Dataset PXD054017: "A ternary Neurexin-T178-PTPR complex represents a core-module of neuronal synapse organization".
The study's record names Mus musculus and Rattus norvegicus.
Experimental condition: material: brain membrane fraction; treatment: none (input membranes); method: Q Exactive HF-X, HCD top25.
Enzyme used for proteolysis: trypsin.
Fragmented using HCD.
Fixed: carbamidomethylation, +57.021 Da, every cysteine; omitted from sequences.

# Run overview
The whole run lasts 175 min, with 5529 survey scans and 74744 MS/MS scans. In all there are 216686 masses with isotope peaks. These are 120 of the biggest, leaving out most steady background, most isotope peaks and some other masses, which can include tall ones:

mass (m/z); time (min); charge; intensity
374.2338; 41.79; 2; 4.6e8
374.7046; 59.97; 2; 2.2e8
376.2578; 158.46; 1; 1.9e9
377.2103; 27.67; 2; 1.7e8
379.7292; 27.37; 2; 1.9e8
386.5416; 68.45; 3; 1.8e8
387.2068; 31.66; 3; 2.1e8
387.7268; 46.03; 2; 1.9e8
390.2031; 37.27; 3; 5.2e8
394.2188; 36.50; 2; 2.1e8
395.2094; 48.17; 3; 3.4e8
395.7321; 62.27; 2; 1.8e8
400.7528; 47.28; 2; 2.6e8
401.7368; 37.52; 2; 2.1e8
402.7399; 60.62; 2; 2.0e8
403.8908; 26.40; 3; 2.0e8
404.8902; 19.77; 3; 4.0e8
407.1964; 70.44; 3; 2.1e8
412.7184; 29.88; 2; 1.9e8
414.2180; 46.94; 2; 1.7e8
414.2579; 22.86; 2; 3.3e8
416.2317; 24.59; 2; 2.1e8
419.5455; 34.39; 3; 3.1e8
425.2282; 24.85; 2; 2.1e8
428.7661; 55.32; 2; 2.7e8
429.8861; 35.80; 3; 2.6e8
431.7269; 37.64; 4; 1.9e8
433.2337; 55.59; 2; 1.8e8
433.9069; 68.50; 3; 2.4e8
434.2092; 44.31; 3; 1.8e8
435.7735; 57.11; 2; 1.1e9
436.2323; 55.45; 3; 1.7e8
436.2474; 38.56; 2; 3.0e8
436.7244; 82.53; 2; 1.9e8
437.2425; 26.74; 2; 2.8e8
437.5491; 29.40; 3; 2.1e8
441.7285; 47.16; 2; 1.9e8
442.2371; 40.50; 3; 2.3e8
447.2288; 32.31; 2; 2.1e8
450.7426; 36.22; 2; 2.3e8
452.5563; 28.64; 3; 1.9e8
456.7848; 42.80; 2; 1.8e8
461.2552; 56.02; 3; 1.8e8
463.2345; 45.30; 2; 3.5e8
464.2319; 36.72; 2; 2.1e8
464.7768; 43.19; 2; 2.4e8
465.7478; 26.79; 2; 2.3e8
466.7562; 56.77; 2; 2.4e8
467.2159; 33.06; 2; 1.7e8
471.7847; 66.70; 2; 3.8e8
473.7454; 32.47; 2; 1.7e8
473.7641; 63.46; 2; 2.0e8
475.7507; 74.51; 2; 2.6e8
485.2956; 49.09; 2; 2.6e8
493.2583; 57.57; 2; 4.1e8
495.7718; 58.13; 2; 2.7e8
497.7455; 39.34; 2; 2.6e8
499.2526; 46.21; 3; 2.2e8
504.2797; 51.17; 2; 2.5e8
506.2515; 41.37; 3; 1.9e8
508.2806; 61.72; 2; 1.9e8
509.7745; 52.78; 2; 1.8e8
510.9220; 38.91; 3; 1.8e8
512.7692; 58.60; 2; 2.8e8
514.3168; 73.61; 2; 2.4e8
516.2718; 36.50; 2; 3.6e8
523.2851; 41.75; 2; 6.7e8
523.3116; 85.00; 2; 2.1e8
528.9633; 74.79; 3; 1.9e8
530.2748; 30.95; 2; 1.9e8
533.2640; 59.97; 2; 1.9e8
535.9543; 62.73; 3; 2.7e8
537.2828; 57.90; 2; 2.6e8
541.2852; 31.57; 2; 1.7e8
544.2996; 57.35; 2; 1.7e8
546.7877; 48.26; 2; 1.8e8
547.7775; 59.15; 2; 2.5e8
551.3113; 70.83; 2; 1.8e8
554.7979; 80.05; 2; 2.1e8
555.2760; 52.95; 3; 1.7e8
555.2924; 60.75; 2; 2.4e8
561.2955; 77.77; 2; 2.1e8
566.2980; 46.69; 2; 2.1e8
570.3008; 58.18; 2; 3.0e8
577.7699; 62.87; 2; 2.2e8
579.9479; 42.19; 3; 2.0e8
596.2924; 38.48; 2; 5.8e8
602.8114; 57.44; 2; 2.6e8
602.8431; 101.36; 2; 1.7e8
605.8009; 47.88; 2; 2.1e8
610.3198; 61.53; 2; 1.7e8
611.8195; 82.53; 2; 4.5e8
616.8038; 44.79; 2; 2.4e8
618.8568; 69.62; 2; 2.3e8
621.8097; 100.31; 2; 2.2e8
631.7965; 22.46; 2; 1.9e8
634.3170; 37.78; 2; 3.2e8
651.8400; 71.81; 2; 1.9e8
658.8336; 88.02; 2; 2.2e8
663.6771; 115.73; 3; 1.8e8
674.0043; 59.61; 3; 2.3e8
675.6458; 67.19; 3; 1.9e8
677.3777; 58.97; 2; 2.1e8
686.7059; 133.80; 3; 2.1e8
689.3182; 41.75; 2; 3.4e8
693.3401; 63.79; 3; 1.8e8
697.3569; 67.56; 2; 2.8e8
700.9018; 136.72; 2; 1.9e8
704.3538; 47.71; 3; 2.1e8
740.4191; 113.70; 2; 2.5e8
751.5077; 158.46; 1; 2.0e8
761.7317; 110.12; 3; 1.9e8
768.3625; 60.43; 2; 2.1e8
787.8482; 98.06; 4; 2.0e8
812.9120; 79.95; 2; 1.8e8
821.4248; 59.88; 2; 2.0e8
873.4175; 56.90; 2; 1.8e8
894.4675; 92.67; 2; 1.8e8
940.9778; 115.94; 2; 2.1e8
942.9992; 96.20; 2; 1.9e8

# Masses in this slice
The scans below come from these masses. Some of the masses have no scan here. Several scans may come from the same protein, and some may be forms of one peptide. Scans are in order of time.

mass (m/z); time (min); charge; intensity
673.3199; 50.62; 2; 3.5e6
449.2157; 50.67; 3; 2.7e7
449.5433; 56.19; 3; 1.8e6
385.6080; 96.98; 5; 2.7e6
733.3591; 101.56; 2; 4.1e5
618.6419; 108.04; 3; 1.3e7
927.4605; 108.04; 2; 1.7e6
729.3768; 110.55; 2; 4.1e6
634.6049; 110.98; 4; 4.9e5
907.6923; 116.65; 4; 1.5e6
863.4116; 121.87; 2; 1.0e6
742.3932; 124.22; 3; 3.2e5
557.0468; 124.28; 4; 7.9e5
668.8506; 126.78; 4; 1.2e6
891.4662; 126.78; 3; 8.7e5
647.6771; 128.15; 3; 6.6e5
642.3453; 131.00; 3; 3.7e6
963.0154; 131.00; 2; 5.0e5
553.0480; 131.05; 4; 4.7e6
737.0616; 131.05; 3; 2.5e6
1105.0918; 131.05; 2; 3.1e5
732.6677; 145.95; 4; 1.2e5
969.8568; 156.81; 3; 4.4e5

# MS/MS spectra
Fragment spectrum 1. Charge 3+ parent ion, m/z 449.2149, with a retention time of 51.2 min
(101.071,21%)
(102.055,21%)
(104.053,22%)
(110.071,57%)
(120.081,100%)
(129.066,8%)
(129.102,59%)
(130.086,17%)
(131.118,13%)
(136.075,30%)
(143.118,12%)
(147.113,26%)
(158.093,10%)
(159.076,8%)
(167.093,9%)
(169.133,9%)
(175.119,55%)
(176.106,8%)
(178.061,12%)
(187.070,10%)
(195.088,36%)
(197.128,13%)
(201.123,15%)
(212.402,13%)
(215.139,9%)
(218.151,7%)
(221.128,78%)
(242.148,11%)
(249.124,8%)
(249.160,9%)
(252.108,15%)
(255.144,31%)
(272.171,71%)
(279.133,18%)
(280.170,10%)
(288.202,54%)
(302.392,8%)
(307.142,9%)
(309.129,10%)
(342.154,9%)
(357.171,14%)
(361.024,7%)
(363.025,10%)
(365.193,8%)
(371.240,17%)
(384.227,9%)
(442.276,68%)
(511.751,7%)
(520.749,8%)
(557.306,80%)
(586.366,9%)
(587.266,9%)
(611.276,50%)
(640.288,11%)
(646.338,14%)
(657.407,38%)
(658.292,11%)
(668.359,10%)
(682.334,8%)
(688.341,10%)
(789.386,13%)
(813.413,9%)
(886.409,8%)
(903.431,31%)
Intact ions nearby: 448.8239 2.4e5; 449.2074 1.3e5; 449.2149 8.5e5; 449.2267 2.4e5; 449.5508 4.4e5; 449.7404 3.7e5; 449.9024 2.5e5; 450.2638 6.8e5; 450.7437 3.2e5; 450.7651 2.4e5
Interpretation: TFGHNTMDAVPR
How sure: very strong
Protein: Solute carrier family 12 member 2 (Slc12a2, P55012)
Interpreted peaks: 104.053 = immonium M; 110.071 = immonium H; 120.081 = immonium F; 158.093 = y(1)-NH3+; 159.076 = int(DA-CO); 167.093 = int(GH-CO); 169.133 = int(VP-CO); 175.119 = y(1)+; 187.070 = int(DA); 195.088 = int(GH); 197.128 = int(VP); 221.128 = a(2)+; 249.124 = b(2)+; 252.108 = int(HN); 255.144 = y(2)-NH3+; 272.171 = y(2)+; 309.129 = int(GHN); 342.154 = int(FGH); 371.240 = y(3)+; 442.276 = y(4)+; 511.751 = y(9)-H2O++; 520.749 = y(9)++; 557.306 = y(5)+; 640.288 = b(6)-H2O+; 658.292 = b(6)+; 688.341 = y(6)+; 789.386 = y(7)+; 886.409 = y(8)-NH3+; 903.431 = y(8)+

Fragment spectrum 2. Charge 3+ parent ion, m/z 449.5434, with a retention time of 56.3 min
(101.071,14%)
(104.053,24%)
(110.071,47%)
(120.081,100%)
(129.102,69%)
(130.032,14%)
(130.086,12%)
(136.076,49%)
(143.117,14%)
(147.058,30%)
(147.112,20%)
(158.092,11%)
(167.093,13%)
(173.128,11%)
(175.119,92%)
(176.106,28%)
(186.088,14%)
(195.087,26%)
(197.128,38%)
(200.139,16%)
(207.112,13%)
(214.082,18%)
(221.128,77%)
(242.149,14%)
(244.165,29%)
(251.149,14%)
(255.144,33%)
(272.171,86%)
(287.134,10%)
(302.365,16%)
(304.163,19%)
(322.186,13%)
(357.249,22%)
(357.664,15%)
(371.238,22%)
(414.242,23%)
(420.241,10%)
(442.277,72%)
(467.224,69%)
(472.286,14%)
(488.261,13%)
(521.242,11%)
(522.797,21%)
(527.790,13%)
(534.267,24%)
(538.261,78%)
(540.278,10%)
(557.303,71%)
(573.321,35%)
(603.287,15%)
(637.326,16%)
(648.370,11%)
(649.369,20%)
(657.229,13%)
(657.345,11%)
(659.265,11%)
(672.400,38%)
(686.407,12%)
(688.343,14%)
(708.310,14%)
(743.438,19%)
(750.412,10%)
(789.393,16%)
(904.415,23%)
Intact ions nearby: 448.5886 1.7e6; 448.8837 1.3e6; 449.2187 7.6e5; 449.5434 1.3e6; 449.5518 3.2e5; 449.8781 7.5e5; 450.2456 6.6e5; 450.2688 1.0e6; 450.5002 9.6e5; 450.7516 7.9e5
Against scan 1, this peptide measures about 0.99 Da heavier. The peaks in common include scan 1's y(1)+, y(2)+, y(3)+, y(4)+, y(5)+, y(6)+ and y(7)+. Moved by the same mass, divided by the ion's charge: that scan's y(8)+ to 904.415, y(9)++ to 521.242.
Interpretation: TFGHN[+0.9840]TMDAVPR
How sure: very strong
Protein: Solute carrier family 12 member 2 (Slc12a2, P55012)
Interpreted peaks: 104.053 = immonium M; 110.071 = immonium H; 120.081 = immonium F; 158.092 = y(1)-NH3+; 167.093 = int(GH-CO); 175.119 = y(1)+; 195.087 = int(GH); 197.128 = int(VP); 221.128 = a(2)+; 255.144 = y(2)-NH3+; 272.171 = y(2)+; 371.238 = y(3)+; 442.277 = y(4)+; 521.242 = y(9)++; 540.278 = y(5)-NH3+; 557.303 = y(5)+; 688.343 = y(6)+; 789.393 = y(7)+; 904.415 = y(8)+

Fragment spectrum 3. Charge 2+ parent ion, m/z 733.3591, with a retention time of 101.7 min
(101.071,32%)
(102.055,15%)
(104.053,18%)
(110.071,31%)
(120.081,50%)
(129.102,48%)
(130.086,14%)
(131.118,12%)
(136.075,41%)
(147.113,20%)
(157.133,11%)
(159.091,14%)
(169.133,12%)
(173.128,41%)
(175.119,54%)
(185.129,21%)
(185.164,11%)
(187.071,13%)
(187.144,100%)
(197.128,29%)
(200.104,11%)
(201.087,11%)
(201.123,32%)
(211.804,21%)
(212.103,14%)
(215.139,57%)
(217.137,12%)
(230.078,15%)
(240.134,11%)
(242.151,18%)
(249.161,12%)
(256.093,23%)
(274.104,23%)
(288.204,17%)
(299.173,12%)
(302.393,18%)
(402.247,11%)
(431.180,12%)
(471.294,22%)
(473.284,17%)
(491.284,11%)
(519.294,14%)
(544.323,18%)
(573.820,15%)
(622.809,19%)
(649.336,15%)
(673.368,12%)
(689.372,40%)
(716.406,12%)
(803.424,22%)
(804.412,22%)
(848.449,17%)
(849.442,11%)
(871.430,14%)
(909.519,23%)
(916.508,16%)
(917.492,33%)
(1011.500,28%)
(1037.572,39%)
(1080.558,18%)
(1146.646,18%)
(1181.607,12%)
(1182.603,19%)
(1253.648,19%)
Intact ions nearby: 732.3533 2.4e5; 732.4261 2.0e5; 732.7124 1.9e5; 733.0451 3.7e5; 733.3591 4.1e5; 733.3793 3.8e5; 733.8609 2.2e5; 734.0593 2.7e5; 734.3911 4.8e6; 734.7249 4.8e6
Interpretation: EGAQYLMQ[+0.9840]AAGLGR
How sure: very strong
Protein: Solute carrier family 12 member 2 (Slc12a2, P55012)
Interpreted peaks: 101.071 = immonium Q; 102.055 = a(1)+; 104.053 = immonium M; 136.075 = immonium Y; 175.119 = y(1)+; 187.071 = b(2)+; 402.247 = y(4)+; 473.284 = y(5)+; 544.323 = y(6)+; 673.368 = y(7)+; 804.412 = y(8)+; 917.492 = y(9)+; 1080.558 = y(10)+

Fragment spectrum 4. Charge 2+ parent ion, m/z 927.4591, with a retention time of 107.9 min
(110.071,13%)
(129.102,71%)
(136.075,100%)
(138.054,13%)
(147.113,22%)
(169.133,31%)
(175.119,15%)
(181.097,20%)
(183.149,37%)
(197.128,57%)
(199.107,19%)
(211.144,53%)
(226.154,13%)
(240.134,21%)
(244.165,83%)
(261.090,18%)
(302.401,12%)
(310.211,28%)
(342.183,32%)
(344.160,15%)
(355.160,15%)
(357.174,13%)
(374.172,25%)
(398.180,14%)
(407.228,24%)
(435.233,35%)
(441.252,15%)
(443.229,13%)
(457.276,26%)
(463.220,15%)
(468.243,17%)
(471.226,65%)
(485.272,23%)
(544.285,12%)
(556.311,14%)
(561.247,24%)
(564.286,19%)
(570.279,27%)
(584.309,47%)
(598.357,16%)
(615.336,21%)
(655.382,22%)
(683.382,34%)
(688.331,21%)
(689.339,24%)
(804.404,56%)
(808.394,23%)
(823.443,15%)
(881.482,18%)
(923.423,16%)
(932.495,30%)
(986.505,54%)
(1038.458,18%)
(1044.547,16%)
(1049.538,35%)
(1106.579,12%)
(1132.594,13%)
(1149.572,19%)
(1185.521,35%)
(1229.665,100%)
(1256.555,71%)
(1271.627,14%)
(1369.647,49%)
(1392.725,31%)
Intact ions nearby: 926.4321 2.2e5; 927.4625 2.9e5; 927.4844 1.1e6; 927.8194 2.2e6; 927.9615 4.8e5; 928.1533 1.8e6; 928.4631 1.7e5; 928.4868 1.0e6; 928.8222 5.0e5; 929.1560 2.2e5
Interpretation: KENIIAFDDMIEPYR
How sure: very strong
Protein: Solute carrier family 12 member 2 (Slc12a2, P55012)
Interpreted peaks: 136.075 = immonium Y; 175.119 = y(1)+; 240.134 = b(2)-H2O+; 355.160 = b(3)-NH3+; 357.174 = int(ENI); 374.172 = int(MIE); 435.233 = y(3)+; 457.276 = a(4)+; 468.243 = b(4)-NH3+; 471.226 = int(MIEP); 485.272 = b(4)+; 564.286 = y(4)+; 598.357 = b(5)+; 808.394 = y(6)+; 923.423 = y(7)+; 1038.458 = y(8)+; 1185.521 = y(9)+; 1256.555 = y(10)+; 1369.647 = y(11)+
Further peaks fit a co-eluting peptide: VPLMELPTYTGSVYPTVKPYHYPK (3+, m/z 927.48): 147.113 = y(1)+; 197.128 = b(2)+; 244.165 = y(2)+; 310.211 = b(3)+; 407.228 = y(3)+; 441.252 = b(4)+; 544.285 = y(4)+; 683.382 = b(6)+; 804.404 = y(6)+; 881.482 = b(8)+; 932.495 = y(7)+; 1044.547 = b(9)+; 1229.665 = y(10)+; 1392.725 = y(11)+

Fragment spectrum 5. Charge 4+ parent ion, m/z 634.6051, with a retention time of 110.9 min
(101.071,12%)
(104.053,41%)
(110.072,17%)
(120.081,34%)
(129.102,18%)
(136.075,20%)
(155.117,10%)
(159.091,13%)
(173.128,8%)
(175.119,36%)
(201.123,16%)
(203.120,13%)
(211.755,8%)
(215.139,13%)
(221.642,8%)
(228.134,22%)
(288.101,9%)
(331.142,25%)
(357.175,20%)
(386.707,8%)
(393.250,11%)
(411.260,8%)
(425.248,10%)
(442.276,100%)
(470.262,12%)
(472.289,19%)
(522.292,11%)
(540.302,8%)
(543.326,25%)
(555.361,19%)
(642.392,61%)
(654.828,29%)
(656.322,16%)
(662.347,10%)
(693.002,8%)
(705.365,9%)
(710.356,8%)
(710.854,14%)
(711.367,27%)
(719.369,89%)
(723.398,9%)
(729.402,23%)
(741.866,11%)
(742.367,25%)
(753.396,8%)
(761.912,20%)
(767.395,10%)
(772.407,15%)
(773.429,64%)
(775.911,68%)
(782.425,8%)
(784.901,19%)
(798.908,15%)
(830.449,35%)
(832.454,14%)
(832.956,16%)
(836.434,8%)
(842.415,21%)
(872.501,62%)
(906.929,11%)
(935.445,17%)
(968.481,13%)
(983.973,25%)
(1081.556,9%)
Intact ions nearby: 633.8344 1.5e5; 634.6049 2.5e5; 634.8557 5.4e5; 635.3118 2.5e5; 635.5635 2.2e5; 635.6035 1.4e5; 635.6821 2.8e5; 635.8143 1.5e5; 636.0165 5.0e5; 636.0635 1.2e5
Interpretation: LNELLKEHSSTANIIVMSLPVAR
How sure: very strong
Protein: Solute carrier family 12 member 2 (Slc12a2, P55012)
Interpreted peaks: 104.053 = immonium M; 110.072 = immonium H; 173.128 = int(SL-CO); 175.119 = y(1)+; 201.123 = int(SL); 221.642 = y(4)++; 228.134 = b(2)+; 357.175 = b(3)+; 425.248 = y(4)-NH3+; 442.276 = y(4)+; 470.262 = b(4)+; 555.361 = y(5)+; 642.392 = y(6)+; 662.347 = b(12)++; 710.854 = b(13)-NH3++; 719.369 = b(13)++; 767.395 = b(14)-NH3++; 773.429 = y(7)+; 775.911 = b(14)++; 832.454 = b(15)++; 832.956 = b(15)++ 13C; 872.501 = y(8)+

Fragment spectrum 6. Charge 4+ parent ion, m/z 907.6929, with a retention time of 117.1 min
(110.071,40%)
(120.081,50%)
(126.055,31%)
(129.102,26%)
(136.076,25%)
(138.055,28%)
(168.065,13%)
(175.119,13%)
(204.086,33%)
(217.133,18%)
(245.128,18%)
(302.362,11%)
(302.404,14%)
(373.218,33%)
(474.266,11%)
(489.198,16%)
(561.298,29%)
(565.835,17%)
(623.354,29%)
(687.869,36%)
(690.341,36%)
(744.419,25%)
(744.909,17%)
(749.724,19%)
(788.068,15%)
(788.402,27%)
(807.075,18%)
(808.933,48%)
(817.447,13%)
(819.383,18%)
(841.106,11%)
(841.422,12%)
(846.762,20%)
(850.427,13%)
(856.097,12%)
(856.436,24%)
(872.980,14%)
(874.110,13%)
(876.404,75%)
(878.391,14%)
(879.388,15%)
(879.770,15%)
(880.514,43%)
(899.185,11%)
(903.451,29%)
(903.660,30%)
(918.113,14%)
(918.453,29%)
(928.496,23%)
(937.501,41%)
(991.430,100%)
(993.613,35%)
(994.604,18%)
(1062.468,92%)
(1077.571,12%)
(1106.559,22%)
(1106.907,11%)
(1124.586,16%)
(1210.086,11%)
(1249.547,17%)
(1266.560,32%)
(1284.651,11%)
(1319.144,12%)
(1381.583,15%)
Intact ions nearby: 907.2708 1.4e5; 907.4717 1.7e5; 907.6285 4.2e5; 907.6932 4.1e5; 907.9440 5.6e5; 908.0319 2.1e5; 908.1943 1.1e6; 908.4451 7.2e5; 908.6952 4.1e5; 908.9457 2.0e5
Interpretation: LLRPSLAELHDELEKEPFEDGFAN[+0.9840]GEESTPTR
How sure: very strong
Protein: Solute carrier family 12 member 2 (Slc12a2, P55012)
Interpreted peaks: 110.071 = immonium H; 120.081 = immonium F; 175.119 = y(1)+; 217.133 = int(PF-CO); 245.128 = int(PF); 373.218 = y(3)+; 474.266 = y(4)+; 489.198 = int(PFED); 561.298 = y(5)+; 565.835 = b(10)++; 623.354 = b(11)++; 687.869 = b(12)++; 690.341 = y(6)+; 744.419 = b(13)++; 744.909 = b(13)++ 13C; 749.724 = b(19)+++; 788.068 = b(20)+++; 788.402 = b(20)+++ 13C; 807.075 = b(21)+++; 808.933 = b(14)++; 819.383 = y(7)+; 856.097 = b(22)+++; 856.436 = b(22)+++ 13C; 872.980 = b(15)++; 876.404 = y(8)+; 879.770 = b(23)+++; 880.514 = b(8)+; 918.113 = b(24)+++; 918.453 = b(24)+++ 13C; 928.496 = b(16)-H2O++; 937.501 = b(16)++; 991.430 = y(9)+; 993.613 = b(9)+; 994.604 = b(9)+ 13C; 1062.468 = y(10)+; 1249.547 = y(22)++; 1266.560 = y(12)+; 1381.583 = y(13)+

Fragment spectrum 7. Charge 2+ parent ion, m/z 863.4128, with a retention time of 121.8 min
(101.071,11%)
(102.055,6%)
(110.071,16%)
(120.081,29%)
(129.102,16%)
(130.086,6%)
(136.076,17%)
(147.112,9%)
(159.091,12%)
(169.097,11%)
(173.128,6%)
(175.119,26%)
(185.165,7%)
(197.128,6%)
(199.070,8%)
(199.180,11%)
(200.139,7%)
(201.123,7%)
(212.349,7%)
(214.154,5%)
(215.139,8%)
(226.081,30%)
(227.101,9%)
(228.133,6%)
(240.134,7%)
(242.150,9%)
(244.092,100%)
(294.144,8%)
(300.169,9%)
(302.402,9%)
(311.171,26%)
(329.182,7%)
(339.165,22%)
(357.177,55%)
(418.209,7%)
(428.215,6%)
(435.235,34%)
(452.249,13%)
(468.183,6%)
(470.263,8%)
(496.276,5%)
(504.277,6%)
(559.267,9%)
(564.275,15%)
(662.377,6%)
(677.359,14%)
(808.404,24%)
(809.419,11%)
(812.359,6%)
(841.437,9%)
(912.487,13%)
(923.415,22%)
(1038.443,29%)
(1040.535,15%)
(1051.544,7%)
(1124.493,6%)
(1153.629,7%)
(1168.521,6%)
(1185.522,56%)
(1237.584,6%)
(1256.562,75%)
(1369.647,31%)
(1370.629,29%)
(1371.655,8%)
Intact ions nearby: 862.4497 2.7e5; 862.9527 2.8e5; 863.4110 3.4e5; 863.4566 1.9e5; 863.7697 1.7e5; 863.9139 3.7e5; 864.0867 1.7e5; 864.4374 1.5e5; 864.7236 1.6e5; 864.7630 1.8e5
Relative to scan 4, this peptide measures about 128.09 Da lighter. The peaks in common include that scan's y(3)+, y(4)+, y(6)+, y(7)+, y(8)+, y(9)+, y(10)+ and y(11)+. Moved by the same mass: scan 4's b(4)+ to 357.177 (b(3)+ here), b(5)+ to 470.263 (b(4)+ here).
Interpretation: ENIIAFDDMIEPYR
How sure: very strong
Protein: Solute carrier family 12 member 2 (Slc12a2, P55012)
Interpreted peaks: 102.055 = a(1)+; 120.081 = immonium F; 136.076 = immonium Y; 175.119 = y(1)+; 200.139 = int(NI-CO); 226.081 = b(2)-H2O+; 227.101 = int(EP); 228.133 = int(NI); 244.092 = b(2)+; 329.182 = a(3)+; 339.165 = b(3)-H2O+; 357.177 = b(3)+; 418.209 = y(3)-NH3+; 435.235 = y(3)+; 452.249 = b(4)-H2O+; 470.263 = b(4)+; 564.275 = y(4)+; 677.359 = y(5)+; 808.404 = y(6)+; 809.419 = y(6)+ 13C; 923.415 = y(7)+; 1038.443 = y(8)+; 1185.522 = y(9)+; 1256.562 = y(10)+; 1369.647 = y(11)+; 1370.629 = b(12)-H2O+; 1371.655 = b(12)-H2O+ 13C

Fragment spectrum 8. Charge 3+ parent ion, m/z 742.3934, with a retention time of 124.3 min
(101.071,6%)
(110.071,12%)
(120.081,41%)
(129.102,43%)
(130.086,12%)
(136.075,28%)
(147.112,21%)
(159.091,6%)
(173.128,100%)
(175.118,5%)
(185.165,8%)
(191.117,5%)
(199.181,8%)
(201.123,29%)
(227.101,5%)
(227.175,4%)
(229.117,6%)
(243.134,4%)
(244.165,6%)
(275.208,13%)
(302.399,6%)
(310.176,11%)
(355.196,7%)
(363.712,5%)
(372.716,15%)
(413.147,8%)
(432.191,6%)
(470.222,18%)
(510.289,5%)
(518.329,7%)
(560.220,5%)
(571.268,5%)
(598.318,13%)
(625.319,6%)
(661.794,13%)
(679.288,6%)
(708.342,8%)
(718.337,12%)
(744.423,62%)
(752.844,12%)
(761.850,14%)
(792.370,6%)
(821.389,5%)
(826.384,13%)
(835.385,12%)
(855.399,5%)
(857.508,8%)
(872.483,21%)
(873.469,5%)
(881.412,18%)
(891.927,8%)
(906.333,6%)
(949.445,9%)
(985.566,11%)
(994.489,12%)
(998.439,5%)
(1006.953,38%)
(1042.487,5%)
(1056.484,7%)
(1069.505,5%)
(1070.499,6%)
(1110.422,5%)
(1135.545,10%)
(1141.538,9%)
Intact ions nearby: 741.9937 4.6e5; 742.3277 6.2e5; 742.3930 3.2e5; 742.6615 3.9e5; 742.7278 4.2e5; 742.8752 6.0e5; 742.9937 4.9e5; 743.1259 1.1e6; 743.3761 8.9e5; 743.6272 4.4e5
Interpretation: FRIDFSDIM[+15.9949]VLGDINTKPK
How sure: strong
Protein: Solute carrier family 12 member 2 (Slc12a2, P55012)
Interpreted peaks: 120.081 = immonium F; 129.102 = y(1)-H2O+; 130.086 = y(1)-NH3+; 147.112 = y(1)+; 244.165 = y(2)+; 571.268 = b(9)++; 872.483 = y(8)+; 881.412 = b(7)+; 985.566 = y(9)+; 994.489 = b(8)+; 1141.538 = b(9)+

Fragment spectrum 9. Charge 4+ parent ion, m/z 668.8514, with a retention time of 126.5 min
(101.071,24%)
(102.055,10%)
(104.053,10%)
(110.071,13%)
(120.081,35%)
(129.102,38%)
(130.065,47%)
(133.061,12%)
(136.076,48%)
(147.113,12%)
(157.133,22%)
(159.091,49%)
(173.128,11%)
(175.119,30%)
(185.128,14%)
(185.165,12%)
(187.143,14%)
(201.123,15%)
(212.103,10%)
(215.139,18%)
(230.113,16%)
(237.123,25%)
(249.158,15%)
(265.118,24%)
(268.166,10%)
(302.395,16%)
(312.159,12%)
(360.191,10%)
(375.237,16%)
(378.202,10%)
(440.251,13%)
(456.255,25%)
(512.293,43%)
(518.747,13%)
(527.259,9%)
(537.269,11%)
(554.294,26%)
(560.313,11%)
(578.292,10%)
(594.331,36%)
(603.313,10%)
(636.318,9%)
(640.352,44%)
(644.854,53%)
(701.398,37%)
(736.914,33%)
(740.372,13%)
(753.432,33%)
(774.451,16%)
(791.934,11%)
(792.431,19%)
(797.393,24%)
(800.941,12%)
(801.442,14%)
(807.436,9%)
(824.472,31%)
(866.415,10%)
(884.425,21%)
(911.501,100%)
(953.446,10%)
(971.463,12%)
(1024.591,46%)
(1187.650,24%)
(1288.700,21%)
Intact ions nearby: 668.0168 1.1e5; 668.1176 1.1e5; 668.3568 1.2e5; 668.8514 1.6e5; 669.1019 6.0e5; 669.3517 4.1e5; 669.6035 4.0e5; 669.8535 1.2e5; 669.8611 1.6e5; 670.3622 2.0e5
Interpretation: KPDVNWGSSTQALTYLSALQHSIR
How sure: very strong
Protein: Solute carrier family 12 member 2 (Slc12a2, P55012)
Interpreted peaks: 101.071 = immonium Q; 110.071 = immonium H; 136.076 = immonium Y; 157.133 = int(AL-CO); 159.091 = immonium W; 173.128 = int(LS-CO); 175.119 = y(1)+; 185.128 = int(AL); 187.143 = int(LT-CO); 201.123 = int(LS); 212.103 = int(TQ-H2O); 215.139 = int(LT); 230.113 = int(TQ); 237.123 = int(TY-CO); 265.118 = int(TY); 312.159 = int(PDV); 360.191 = int(LTY-H2O); 375.237 = y(3)+; 378.202 = int(LTY); 440.251 = b(4)+; 456.255 = y(8)++; 512.293 = y(4)+; 537.269 = b(5)-NH3+; 554.294 = b(5)+; 594.331 = y(10)++; 640.352 = y(5)+; 644.854 = y(11)++; 701.398 = y(12)++; 736.914 = y(13)++; 740.372 = b(6)+; 753.432 = y(6)+; 791.934 = y(14)-H2O++; 792.431 = y(14)-NH3++; 797.393 = b(7)+; 800.941 = y(14)++; 801.442 = y(14)++ 13C; 824.472 = y(7)+; 866.415 = b(8)-H2O+; 884.425 = b(8)+; 911.501 = y(8)+; 953.446 = b(9)-H2O+; 971.463 = b(9)+; 1024.591 = y(9)+; 1187.650 = y(10)+; 1288.700 = y(11)+

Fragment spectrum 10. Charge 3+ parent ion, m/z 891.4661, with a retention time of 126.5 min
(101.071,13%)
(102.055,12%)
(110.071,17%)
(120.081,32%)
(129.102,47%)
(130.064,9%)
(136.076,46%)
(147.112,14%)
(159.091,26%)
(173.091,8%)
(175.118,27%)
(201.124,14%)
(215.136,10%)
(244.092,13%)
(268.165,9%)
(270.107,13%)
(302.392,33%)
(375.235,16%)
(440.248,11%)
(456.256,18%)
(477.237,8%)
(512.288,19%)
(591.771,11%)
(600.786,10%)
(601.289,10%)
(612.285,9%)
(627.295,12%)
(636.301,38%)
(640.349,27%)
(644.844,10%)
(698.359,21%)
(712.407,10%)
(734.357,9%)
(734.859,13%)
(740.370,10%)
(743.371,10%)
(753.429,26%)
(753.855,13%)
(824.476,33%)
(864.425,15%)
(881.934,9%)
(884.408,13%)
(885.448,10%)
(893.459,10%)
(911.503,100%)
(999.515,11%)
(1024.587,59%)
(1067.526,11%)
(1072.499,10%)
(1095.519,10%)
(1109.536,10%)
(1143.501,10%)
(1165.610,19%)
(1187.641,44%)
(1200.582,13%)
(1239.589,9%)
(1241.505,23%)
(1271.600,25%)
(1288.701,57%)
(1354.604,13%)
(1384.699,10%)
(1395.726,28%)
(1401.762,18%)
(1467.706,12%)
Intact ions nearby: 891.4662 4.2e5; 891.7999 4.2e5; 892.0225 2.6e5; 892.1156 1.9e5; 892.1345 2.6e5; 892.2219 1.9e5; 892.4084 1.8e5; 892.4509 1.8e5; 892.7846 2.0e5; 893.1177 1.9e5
The same neutral mass as scan 9, at another charge and at about the same time. Shared peaks include that scan's y(6)+, y(7)+, y(8)+, y(8)++, y(9)+, y(10)+, y(11)+ and y(11)++.
Interpretation: KPDVNWGSSTQALTYLSALQHSIR
How sure: very strong
Protein: Solute carrier family 12 member 2 (Slc12a2, P55012)
Interpreted peaks: 101.071 = immonium Q; 110.071 = immonium H; 136.076 = immonium Y; 159.091 = immonium W; 175.118 = y(1)+; 201.124 = int(LS); 215.136 = int(LT); 375.235 = y(3)+; 440.248 = b(4)+; 456.256 = y(8)++; 512.288 = y(4)+; 591.771 = b(11)-H2O++; 600.786 = b(11)++; 601.289 = b(11)++ 13C; 612.285 = int(PDVNW); 627.295 = b(12)-H2O++; 636.301 = b(12)++; 640.349 = y(5)+; 644.844 = y(11)++; 734.357 = b(14)-H2O++; 734.859 = b(14)-NH3++; 740.370 = b(6)+; 743.371 = b(14)++; 753.429 = y(6)+; 824.476 = y(7)+; 884.408 = b(8)+; 885.448 = prec-H2O+++; 911.503 = y(8)+; 1024.587 = y(9)+; 1072.499 = b(10)+; 1187.641 = y(10)+; 1200.582 = b(11)+; 1271.600 = b(12)+; 1288.701 = y(11)+; 1384.699 = b(13)+; 1401.762 = y(12)+; 1467.706 = b(14)-H2O+

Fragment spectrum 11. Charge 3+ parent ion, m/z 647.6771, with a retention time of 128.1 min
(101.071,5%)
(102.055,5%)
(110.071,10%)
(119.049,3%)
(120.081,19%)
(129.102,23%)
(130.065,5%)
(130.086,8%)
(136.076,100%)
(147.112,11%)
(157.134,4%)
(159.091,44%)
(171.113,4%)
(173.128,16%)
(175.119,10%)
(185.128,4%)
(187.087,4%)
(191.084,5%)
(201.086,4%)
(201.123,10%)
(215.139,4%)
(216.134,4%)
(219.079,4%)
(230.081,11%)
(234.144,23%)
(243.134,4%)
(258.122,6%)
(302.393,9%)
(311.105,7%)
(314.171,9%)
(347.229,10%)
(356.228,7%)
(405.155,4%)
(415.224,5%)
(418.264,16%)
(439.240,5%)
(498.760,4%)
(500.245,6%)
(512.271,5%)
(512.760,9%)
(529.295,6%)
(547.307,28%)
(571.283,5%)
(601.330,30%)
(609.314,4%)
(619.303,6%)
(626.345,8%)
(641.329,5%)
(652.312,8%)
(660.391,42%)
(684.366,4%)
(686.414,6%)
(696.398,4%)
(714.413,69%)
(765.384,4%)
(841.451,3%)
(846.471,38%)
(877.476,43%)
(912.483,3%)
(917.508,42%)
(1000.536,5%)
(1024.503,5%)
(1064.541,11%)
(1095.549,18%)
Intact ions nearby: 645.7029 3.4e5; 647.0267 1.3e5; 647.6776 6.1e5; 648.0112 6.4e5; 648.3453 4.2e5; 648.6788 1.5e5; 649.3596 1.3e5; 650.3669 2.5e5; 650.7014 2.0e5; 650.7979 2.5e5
Interpretation: KGAVSSALYM[+15.9949]AWLEALSK
How sure: very strong
Protein: Solute carrier family 12 member 2 (Slc12a2, P55012)
Interpreted peaks: 102.055 = immonium E; 120.081 = b(3)-H2O++; 129.102 = y(1)-H2O+; 130.086 = y(1)-NH3+; 136.076 = immonium Y; 147.112 = y(1)+; 157.134 = int(AL-CO); 159.091 = immonium W; 171.113 = int(AV); 185.128 = int(AL); 191.084 = int(M[+15.9949]A-CO); 201.086 = int(EA); 201.123 = y(4)-NH3++; 215.139 = int(LE-CO); 216.134 = y(2)-H2O+; 219.079 = int(M[+15.9949]A); 234.144 = y(2)+; 243.134 = int(LE); 258.122 = int(AW); 311.105 = int(YM[+15.9949]); 314.171 = int(LEA); 347.229 = y(3)+; 356.228 = b(4)+; 405.155 = int(M[+15.9949]AW); 415.224 = y(7)-NH3++; 418.264 = y(4)+; 439.240 = b(9)++; 500.245 = int(AWLE); 512.760 = b(10)++; 529.295 = y(5)-H2O+; 547.307 = y(5)+; 601.330 = b(7)+; 626.345 = prec-CH4SO+++; 660.391 = y(6)+; 686.414 = a(8)+; 696.398 = b(8)-H2O+; 714.413 = b(8)+; 846.471 = y(7)+; 877.476 = b(9)+; 917.508 = y(8)+; 1000.536 = y(9)-CH4SO+; 1024.503 = b(10)+; 1064.541 = y(9)+; 1095.549 = b(11)+

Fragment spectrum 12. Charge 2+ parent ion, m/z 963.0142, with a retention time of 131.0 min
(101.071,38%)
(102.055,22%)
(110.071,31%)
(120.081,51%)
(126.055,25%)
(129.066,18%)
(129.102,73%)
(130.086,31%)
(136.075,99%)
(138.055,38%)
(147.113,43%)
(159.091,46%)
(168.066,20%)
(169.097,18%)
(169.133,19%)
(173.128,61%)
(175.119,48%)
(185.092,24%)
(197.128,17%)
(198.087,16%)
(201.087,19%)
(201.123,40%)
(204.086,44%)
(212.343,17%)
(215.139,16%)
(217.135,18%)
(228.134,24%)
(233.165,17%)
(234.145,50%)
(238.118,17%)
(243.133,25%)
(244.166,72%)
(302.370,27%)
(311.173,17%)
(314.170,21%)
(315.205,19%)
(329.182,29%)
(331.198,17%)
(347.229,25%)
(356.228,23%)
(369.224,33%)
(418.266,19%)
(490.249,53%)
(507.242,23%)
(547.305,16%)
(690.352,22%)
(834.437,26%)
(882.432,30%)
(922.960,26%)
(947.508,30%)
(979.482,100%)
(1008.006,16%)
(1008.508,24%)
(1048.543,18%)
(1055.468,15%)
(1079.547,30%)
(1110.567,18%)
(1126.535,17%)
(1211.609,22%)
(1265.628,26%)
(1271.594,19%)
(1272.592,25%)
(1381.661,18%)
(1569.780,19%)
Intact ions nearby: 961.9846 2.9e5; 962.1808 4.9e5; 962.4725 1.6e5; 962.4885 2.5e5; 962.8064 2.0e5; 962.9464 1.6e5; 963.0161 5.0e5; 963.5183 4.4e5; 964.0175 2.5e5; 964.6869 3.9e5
Compared with scan 11, the neutral mass is about 16.00 Da lighter. Recurring here: scan 11's b(4)+, y(1)+, y(2)+, y(3)+, y(4)+ and y(5)+. Moved by the same mass: scan 11's b(10)+ to 1008.508, b(11)+ to 1079.547, y(9)+ to 1048.543.
Interpretation: KGAVSSALYMAWLEALSK
How sure: very strong
Protein: Solute carrier family 12 member 2 (Slc12a2, P55012)
Interpreted peaks: 102.055 = immonium E; 129.102 = y(1)-H2O+; 130.086 = y(1)-NH3+; 136.075 = immonium Y; 147.113 = y(1)+; 159.091 = immonium W; 169.097 = b(2)-NH3+; 228.134 = int(GAV); 234.145 = y(2)+; 314.170 = int(LEA); 347.229 = y(3)+; 356.228 = b(4)+; 418.266 = y(4)+; 547.305 = y(5)+; 1008.508 = b(10)+; 1048.543 = y(9)+; 1079.547 = b(11)+; 1211.609 = y(10)+; 1265.628 = b(12)+; 1569.780 = y(14)+

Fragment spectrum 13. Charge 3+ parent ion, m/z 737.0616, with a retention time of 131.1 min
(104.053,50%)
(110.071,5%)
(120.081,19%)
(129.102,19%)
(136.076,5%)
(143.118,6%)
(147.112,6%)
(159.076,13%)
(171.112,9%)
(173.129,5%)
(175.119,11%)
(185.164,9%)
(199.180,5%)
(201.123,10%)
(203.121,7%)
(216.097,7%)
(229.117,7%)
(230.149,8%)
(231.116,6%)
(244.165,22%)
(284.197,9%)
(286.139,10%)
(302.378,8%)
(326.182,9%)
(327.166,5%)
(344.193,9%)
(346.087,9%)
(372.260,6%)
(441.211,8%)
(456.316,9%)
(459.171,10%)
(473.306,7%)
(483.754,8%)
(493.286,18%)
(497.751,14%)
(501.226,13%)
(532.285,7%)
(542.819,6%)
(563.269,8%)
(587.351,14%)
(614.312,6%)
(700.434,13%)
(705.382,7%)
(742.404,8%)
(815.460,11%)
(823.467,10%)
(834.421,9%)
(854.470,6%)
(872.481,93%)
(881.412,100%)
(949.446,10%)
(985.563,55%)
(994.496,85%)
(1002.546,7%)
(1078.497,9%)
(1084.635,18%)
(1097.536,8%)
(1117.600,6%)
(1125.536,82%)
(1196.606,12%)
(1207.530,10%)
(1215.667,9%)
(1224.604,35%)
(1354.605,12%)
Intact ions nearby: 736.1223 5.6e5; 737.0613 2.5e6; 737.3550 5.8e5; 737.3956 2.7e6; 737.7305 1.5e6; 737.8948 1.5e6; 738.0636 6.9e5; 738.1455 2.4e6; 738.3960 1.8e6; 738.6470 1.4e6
Relative to scan 8, this peptide measures about 16.00 Da lighter. Shared peaks include that scan's b(7)+, b(8)+, y(1)+, y(2)+, y(8)+ and y(9)+. Shifted by that mass, divided by the ion's charge: scan 8's b(9)+ to 1125.536, b(9)++ to 563.269.
Interpretation: FRIDFSDIMVLGDINTKPK
How sure: very strong
Protein: Solute carrier family 12 member 2 (Slc12a2, P55012)
Interpreted peaks: 104.053 = immonium M; 120.081 = immonium F; 129.102 = y(1)-H2O+; 143.118 = int(LG-CO); 147.112 = y(1)+; 171.112 = int(LG); 201.123 = int(ID-CO); 203.121 = int(MV-CO); 216.097 = int(NT); 229.117 = int(ID); 230.149 = int(TK); 231.116 = int(MV); 244.165 = y(2)+; 286.139 = int(LGD); 344.193 = int(IMV); 372.260 = y(3)+; 441.211 = b(7)++; 473.306 = y(4)+; 493.286 = y(9)++; 497.751 = b(8)++; 532.285 = b(4)+; 542.819 = y(10)++; 563.269 = b(9)++; 587.351 = y(5)+; 700.434 = y(6)+; 815.460 = y(7)+; 854.470 = y(8)-H2O+; 872.481 = y(8)+; 881.412 = b(7)+; 985.563 = y(9)+; 994.496 = b(8)+; 1084.635 = y(10)+; 1097.536 = a(9)+; 1125.536 = b(9)+; 1196.606 = a(10)+; 1215.667 = y(11)+; 1224.604 = b(10)+

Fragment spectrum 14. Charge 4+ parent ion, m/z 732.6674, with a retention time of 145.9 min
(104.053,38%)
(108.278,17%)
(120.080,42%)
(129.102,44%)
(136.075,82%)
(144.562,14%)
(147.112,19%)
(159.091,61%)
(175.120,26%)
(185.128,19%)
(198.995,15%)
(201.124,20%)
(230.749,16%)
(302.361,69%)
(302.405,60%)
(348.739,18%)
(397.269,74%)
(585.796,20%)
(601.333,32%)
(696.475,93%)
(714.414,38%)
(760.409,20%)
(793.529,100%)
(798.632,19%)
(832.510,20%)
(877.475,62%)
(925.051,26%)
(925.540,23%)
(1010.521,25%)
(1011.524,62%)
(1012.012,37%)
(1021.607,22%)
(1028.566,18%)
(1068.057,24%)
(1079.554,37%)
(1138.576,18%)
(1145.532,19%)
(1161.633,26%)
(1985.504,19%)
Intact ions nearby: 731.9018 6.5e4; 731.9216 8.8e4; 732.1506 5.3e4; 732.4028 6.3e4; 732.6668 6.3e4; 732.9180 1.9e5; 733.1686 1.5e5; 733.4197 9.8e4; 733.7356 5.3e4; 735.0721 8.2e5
Relative to scan 11, the neutral mass is about 986.63 Da heavier. Recurring here: scan 11's b(7)+, b(8)+ and b(9)+.
Interpretation: KGAVSSALYMAWLEALSKDLPPVLLVR
How sure: strong
Protein: Solute carrier family 12 member 2 (Slc12a2, P55012)
Interpreted peaks: 104.053 = immonium M; 120.080 = b(3)-H2O++; 136.075 = immonium Y; 159.091 = immonium W; 175.120 = y(1)+; 185.128 = int(AL); 201.124 = int(LS); 348.739 = y(6)++; 397.269 = y(7)++; 601.333 = b(7)+; 696.475 = y(6)+; 714.414 = b(8)+; 793.529 = y(7)+; 877.475 = b(9)+; 925.051 = y(16)++; 925.540 = y(16)++ 13C; 1011.524 = b(19)++; 1012.012 = b(19)++ 13C; 1068.057 = b(20)++; 1079.554 = b(11)+

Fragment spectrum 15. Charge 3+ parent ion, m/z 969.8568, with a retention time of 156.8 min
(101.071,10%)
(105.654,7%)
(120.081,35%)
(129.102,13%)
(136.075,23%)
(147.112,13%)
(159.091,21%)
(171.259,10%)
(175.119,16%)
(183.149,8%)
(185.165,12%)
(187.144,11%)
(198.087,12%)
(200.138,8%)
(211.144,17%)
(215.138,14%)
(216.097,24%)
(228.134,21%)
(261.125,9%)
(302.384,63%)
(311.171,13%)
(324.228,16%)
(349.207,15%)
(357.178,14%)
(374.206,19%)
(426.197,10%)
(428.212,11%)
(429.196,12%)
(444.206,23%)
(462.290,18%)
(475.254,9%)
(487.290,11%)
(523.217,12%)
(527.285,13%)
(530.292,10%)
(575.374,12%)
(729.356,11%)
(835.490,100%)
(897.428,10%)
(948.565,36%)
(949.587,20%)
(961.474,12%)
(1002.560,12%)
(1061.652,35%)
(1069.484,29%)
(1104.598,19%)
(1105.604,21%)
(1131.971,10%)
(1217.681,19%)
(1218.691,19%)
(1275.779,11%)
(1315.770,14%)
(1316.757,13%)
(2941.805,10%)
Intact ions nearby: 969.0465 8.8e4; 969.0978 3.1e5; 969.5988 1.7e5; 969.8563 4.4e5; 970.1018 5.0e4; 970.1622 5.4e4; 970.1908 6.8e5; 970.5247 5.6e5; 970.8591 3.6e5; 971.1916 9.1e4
Interpretation: NTIDVWWLFDDGGLTLLIPYLLTTK
How sure: strong
Protein: Solute carrier family 12 member 2 (Slc12a2, P55012)
Interpreted peaks: 120.081 = immonium F; 129.102 = y(1)-H2O+; 136.075 = immonium Y; 147.112 = y(1)+; 159.091 = immonium W; 183.149 = int(IP-CO); 187.144 = int(TI-CO); 198.087 = b(2)-H2O+; 211.144 = int(IP); 215.138 = int(TI); 216.097 = b(2)+; 228.134 = int(GGL); 261.125 = int(PY); 311.171 = b(3)-H2O+; 324.228 = int(LIP); 349.207 = y(3)+; 374.206 = int(IPY); 426.197 = b(4)-H2O+; 444.206 = b(4)+; 462.290 = y(4)+; 487.290 = int(LIPY); 575.374 = y(5)+; 729.356 = b(6)+; 835.490 = y(7)+; 897.428 = b(7)-H2O+; 948.565 = y(8)+; 1061.652 = y(9)+; 1275.779 = y(11)+

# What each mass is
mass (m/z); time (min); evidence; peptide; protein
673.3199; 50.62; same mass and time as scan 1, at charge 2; TFGHNTMDAVPR; Slc12a2
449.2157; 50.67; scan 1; TFGHNTMDAVPR; Slc12a2
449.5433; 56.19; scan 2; TFGHN[+0.9840]TMDAVPR; Slc12a2
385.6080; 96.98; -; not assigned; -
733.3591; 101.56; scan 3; EGAQYLMQ[+0.9840]AAGLGR; Slc12a2
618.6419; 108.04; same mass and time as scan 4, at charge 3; KENIIAFDDMIEPYR; Slc12a2
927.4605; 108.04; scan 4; KENIIAFDDMIEPYR; Slc12a2
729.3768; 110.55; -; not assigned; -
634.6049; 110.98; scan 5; LNELLKEHSSTANIIVMSLPVAR; Slc12a2
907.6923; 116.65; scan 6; LLRPSLAELHDELEKEPFEDGFAN[+0.9840]GEESTPTR; Slc12a2
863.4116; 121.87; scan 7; ENIIAFDDMIEPYR; Slc12a2
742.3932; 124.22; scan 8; FRIDFSDIM[+15.9949]VLGDINTKPK; Slc12a2
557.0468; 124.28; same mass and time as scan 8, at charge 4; FRIDFSDIM[+15.9949]VLGDINTKPK; Slc12a2
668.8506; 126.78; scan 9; KPDVNWGSSTQALTYLSALQHSIR; Slc12a2
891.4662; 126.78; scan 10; KPDVNWGSSTQALTYLSALQHSIR; Slc12a2
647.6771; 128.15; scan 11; KGAVSSALYM[+15.9949]AWLEALSK; Slc12a2
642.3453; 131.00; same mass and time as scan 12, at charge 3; KGAVSSALYMAWLEALSK; Slc12a2
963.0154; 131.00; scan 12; KGAVSSALYMAWLEALSK; Slc12a2
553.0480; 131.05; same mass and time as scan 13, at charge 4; FRIDFSDIMVLGDINTKPK; Slc12a2
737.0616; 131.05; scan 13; FRIDFSDIMVLGDINTKPK; Slc12a2
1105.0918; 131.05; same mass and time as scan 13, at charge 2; FRIDFSDIMVLGDINTKPK; Slc12a2
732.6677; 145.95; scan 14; KGAVSSALYMAWLEALSKDLPPVLLVR; Slc12a2
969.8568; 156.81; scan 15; NTIDVWWLFDDGGLTLLIPYLLTTK; Slc12a2

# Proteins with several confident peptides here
- Scans 1, 2, 3, 4, 5, 6, 7, 8, 9, 10, 11, 12, 13, 14 and 15: 11 peptides of Solute carrier family 12 member 2 (Slc12a2, P55012). These scans cover residues 205-216, 231-262, 746-769, 858-871, 1015-1039, 1072-1105 and 1145-1194 of its 1205 residues.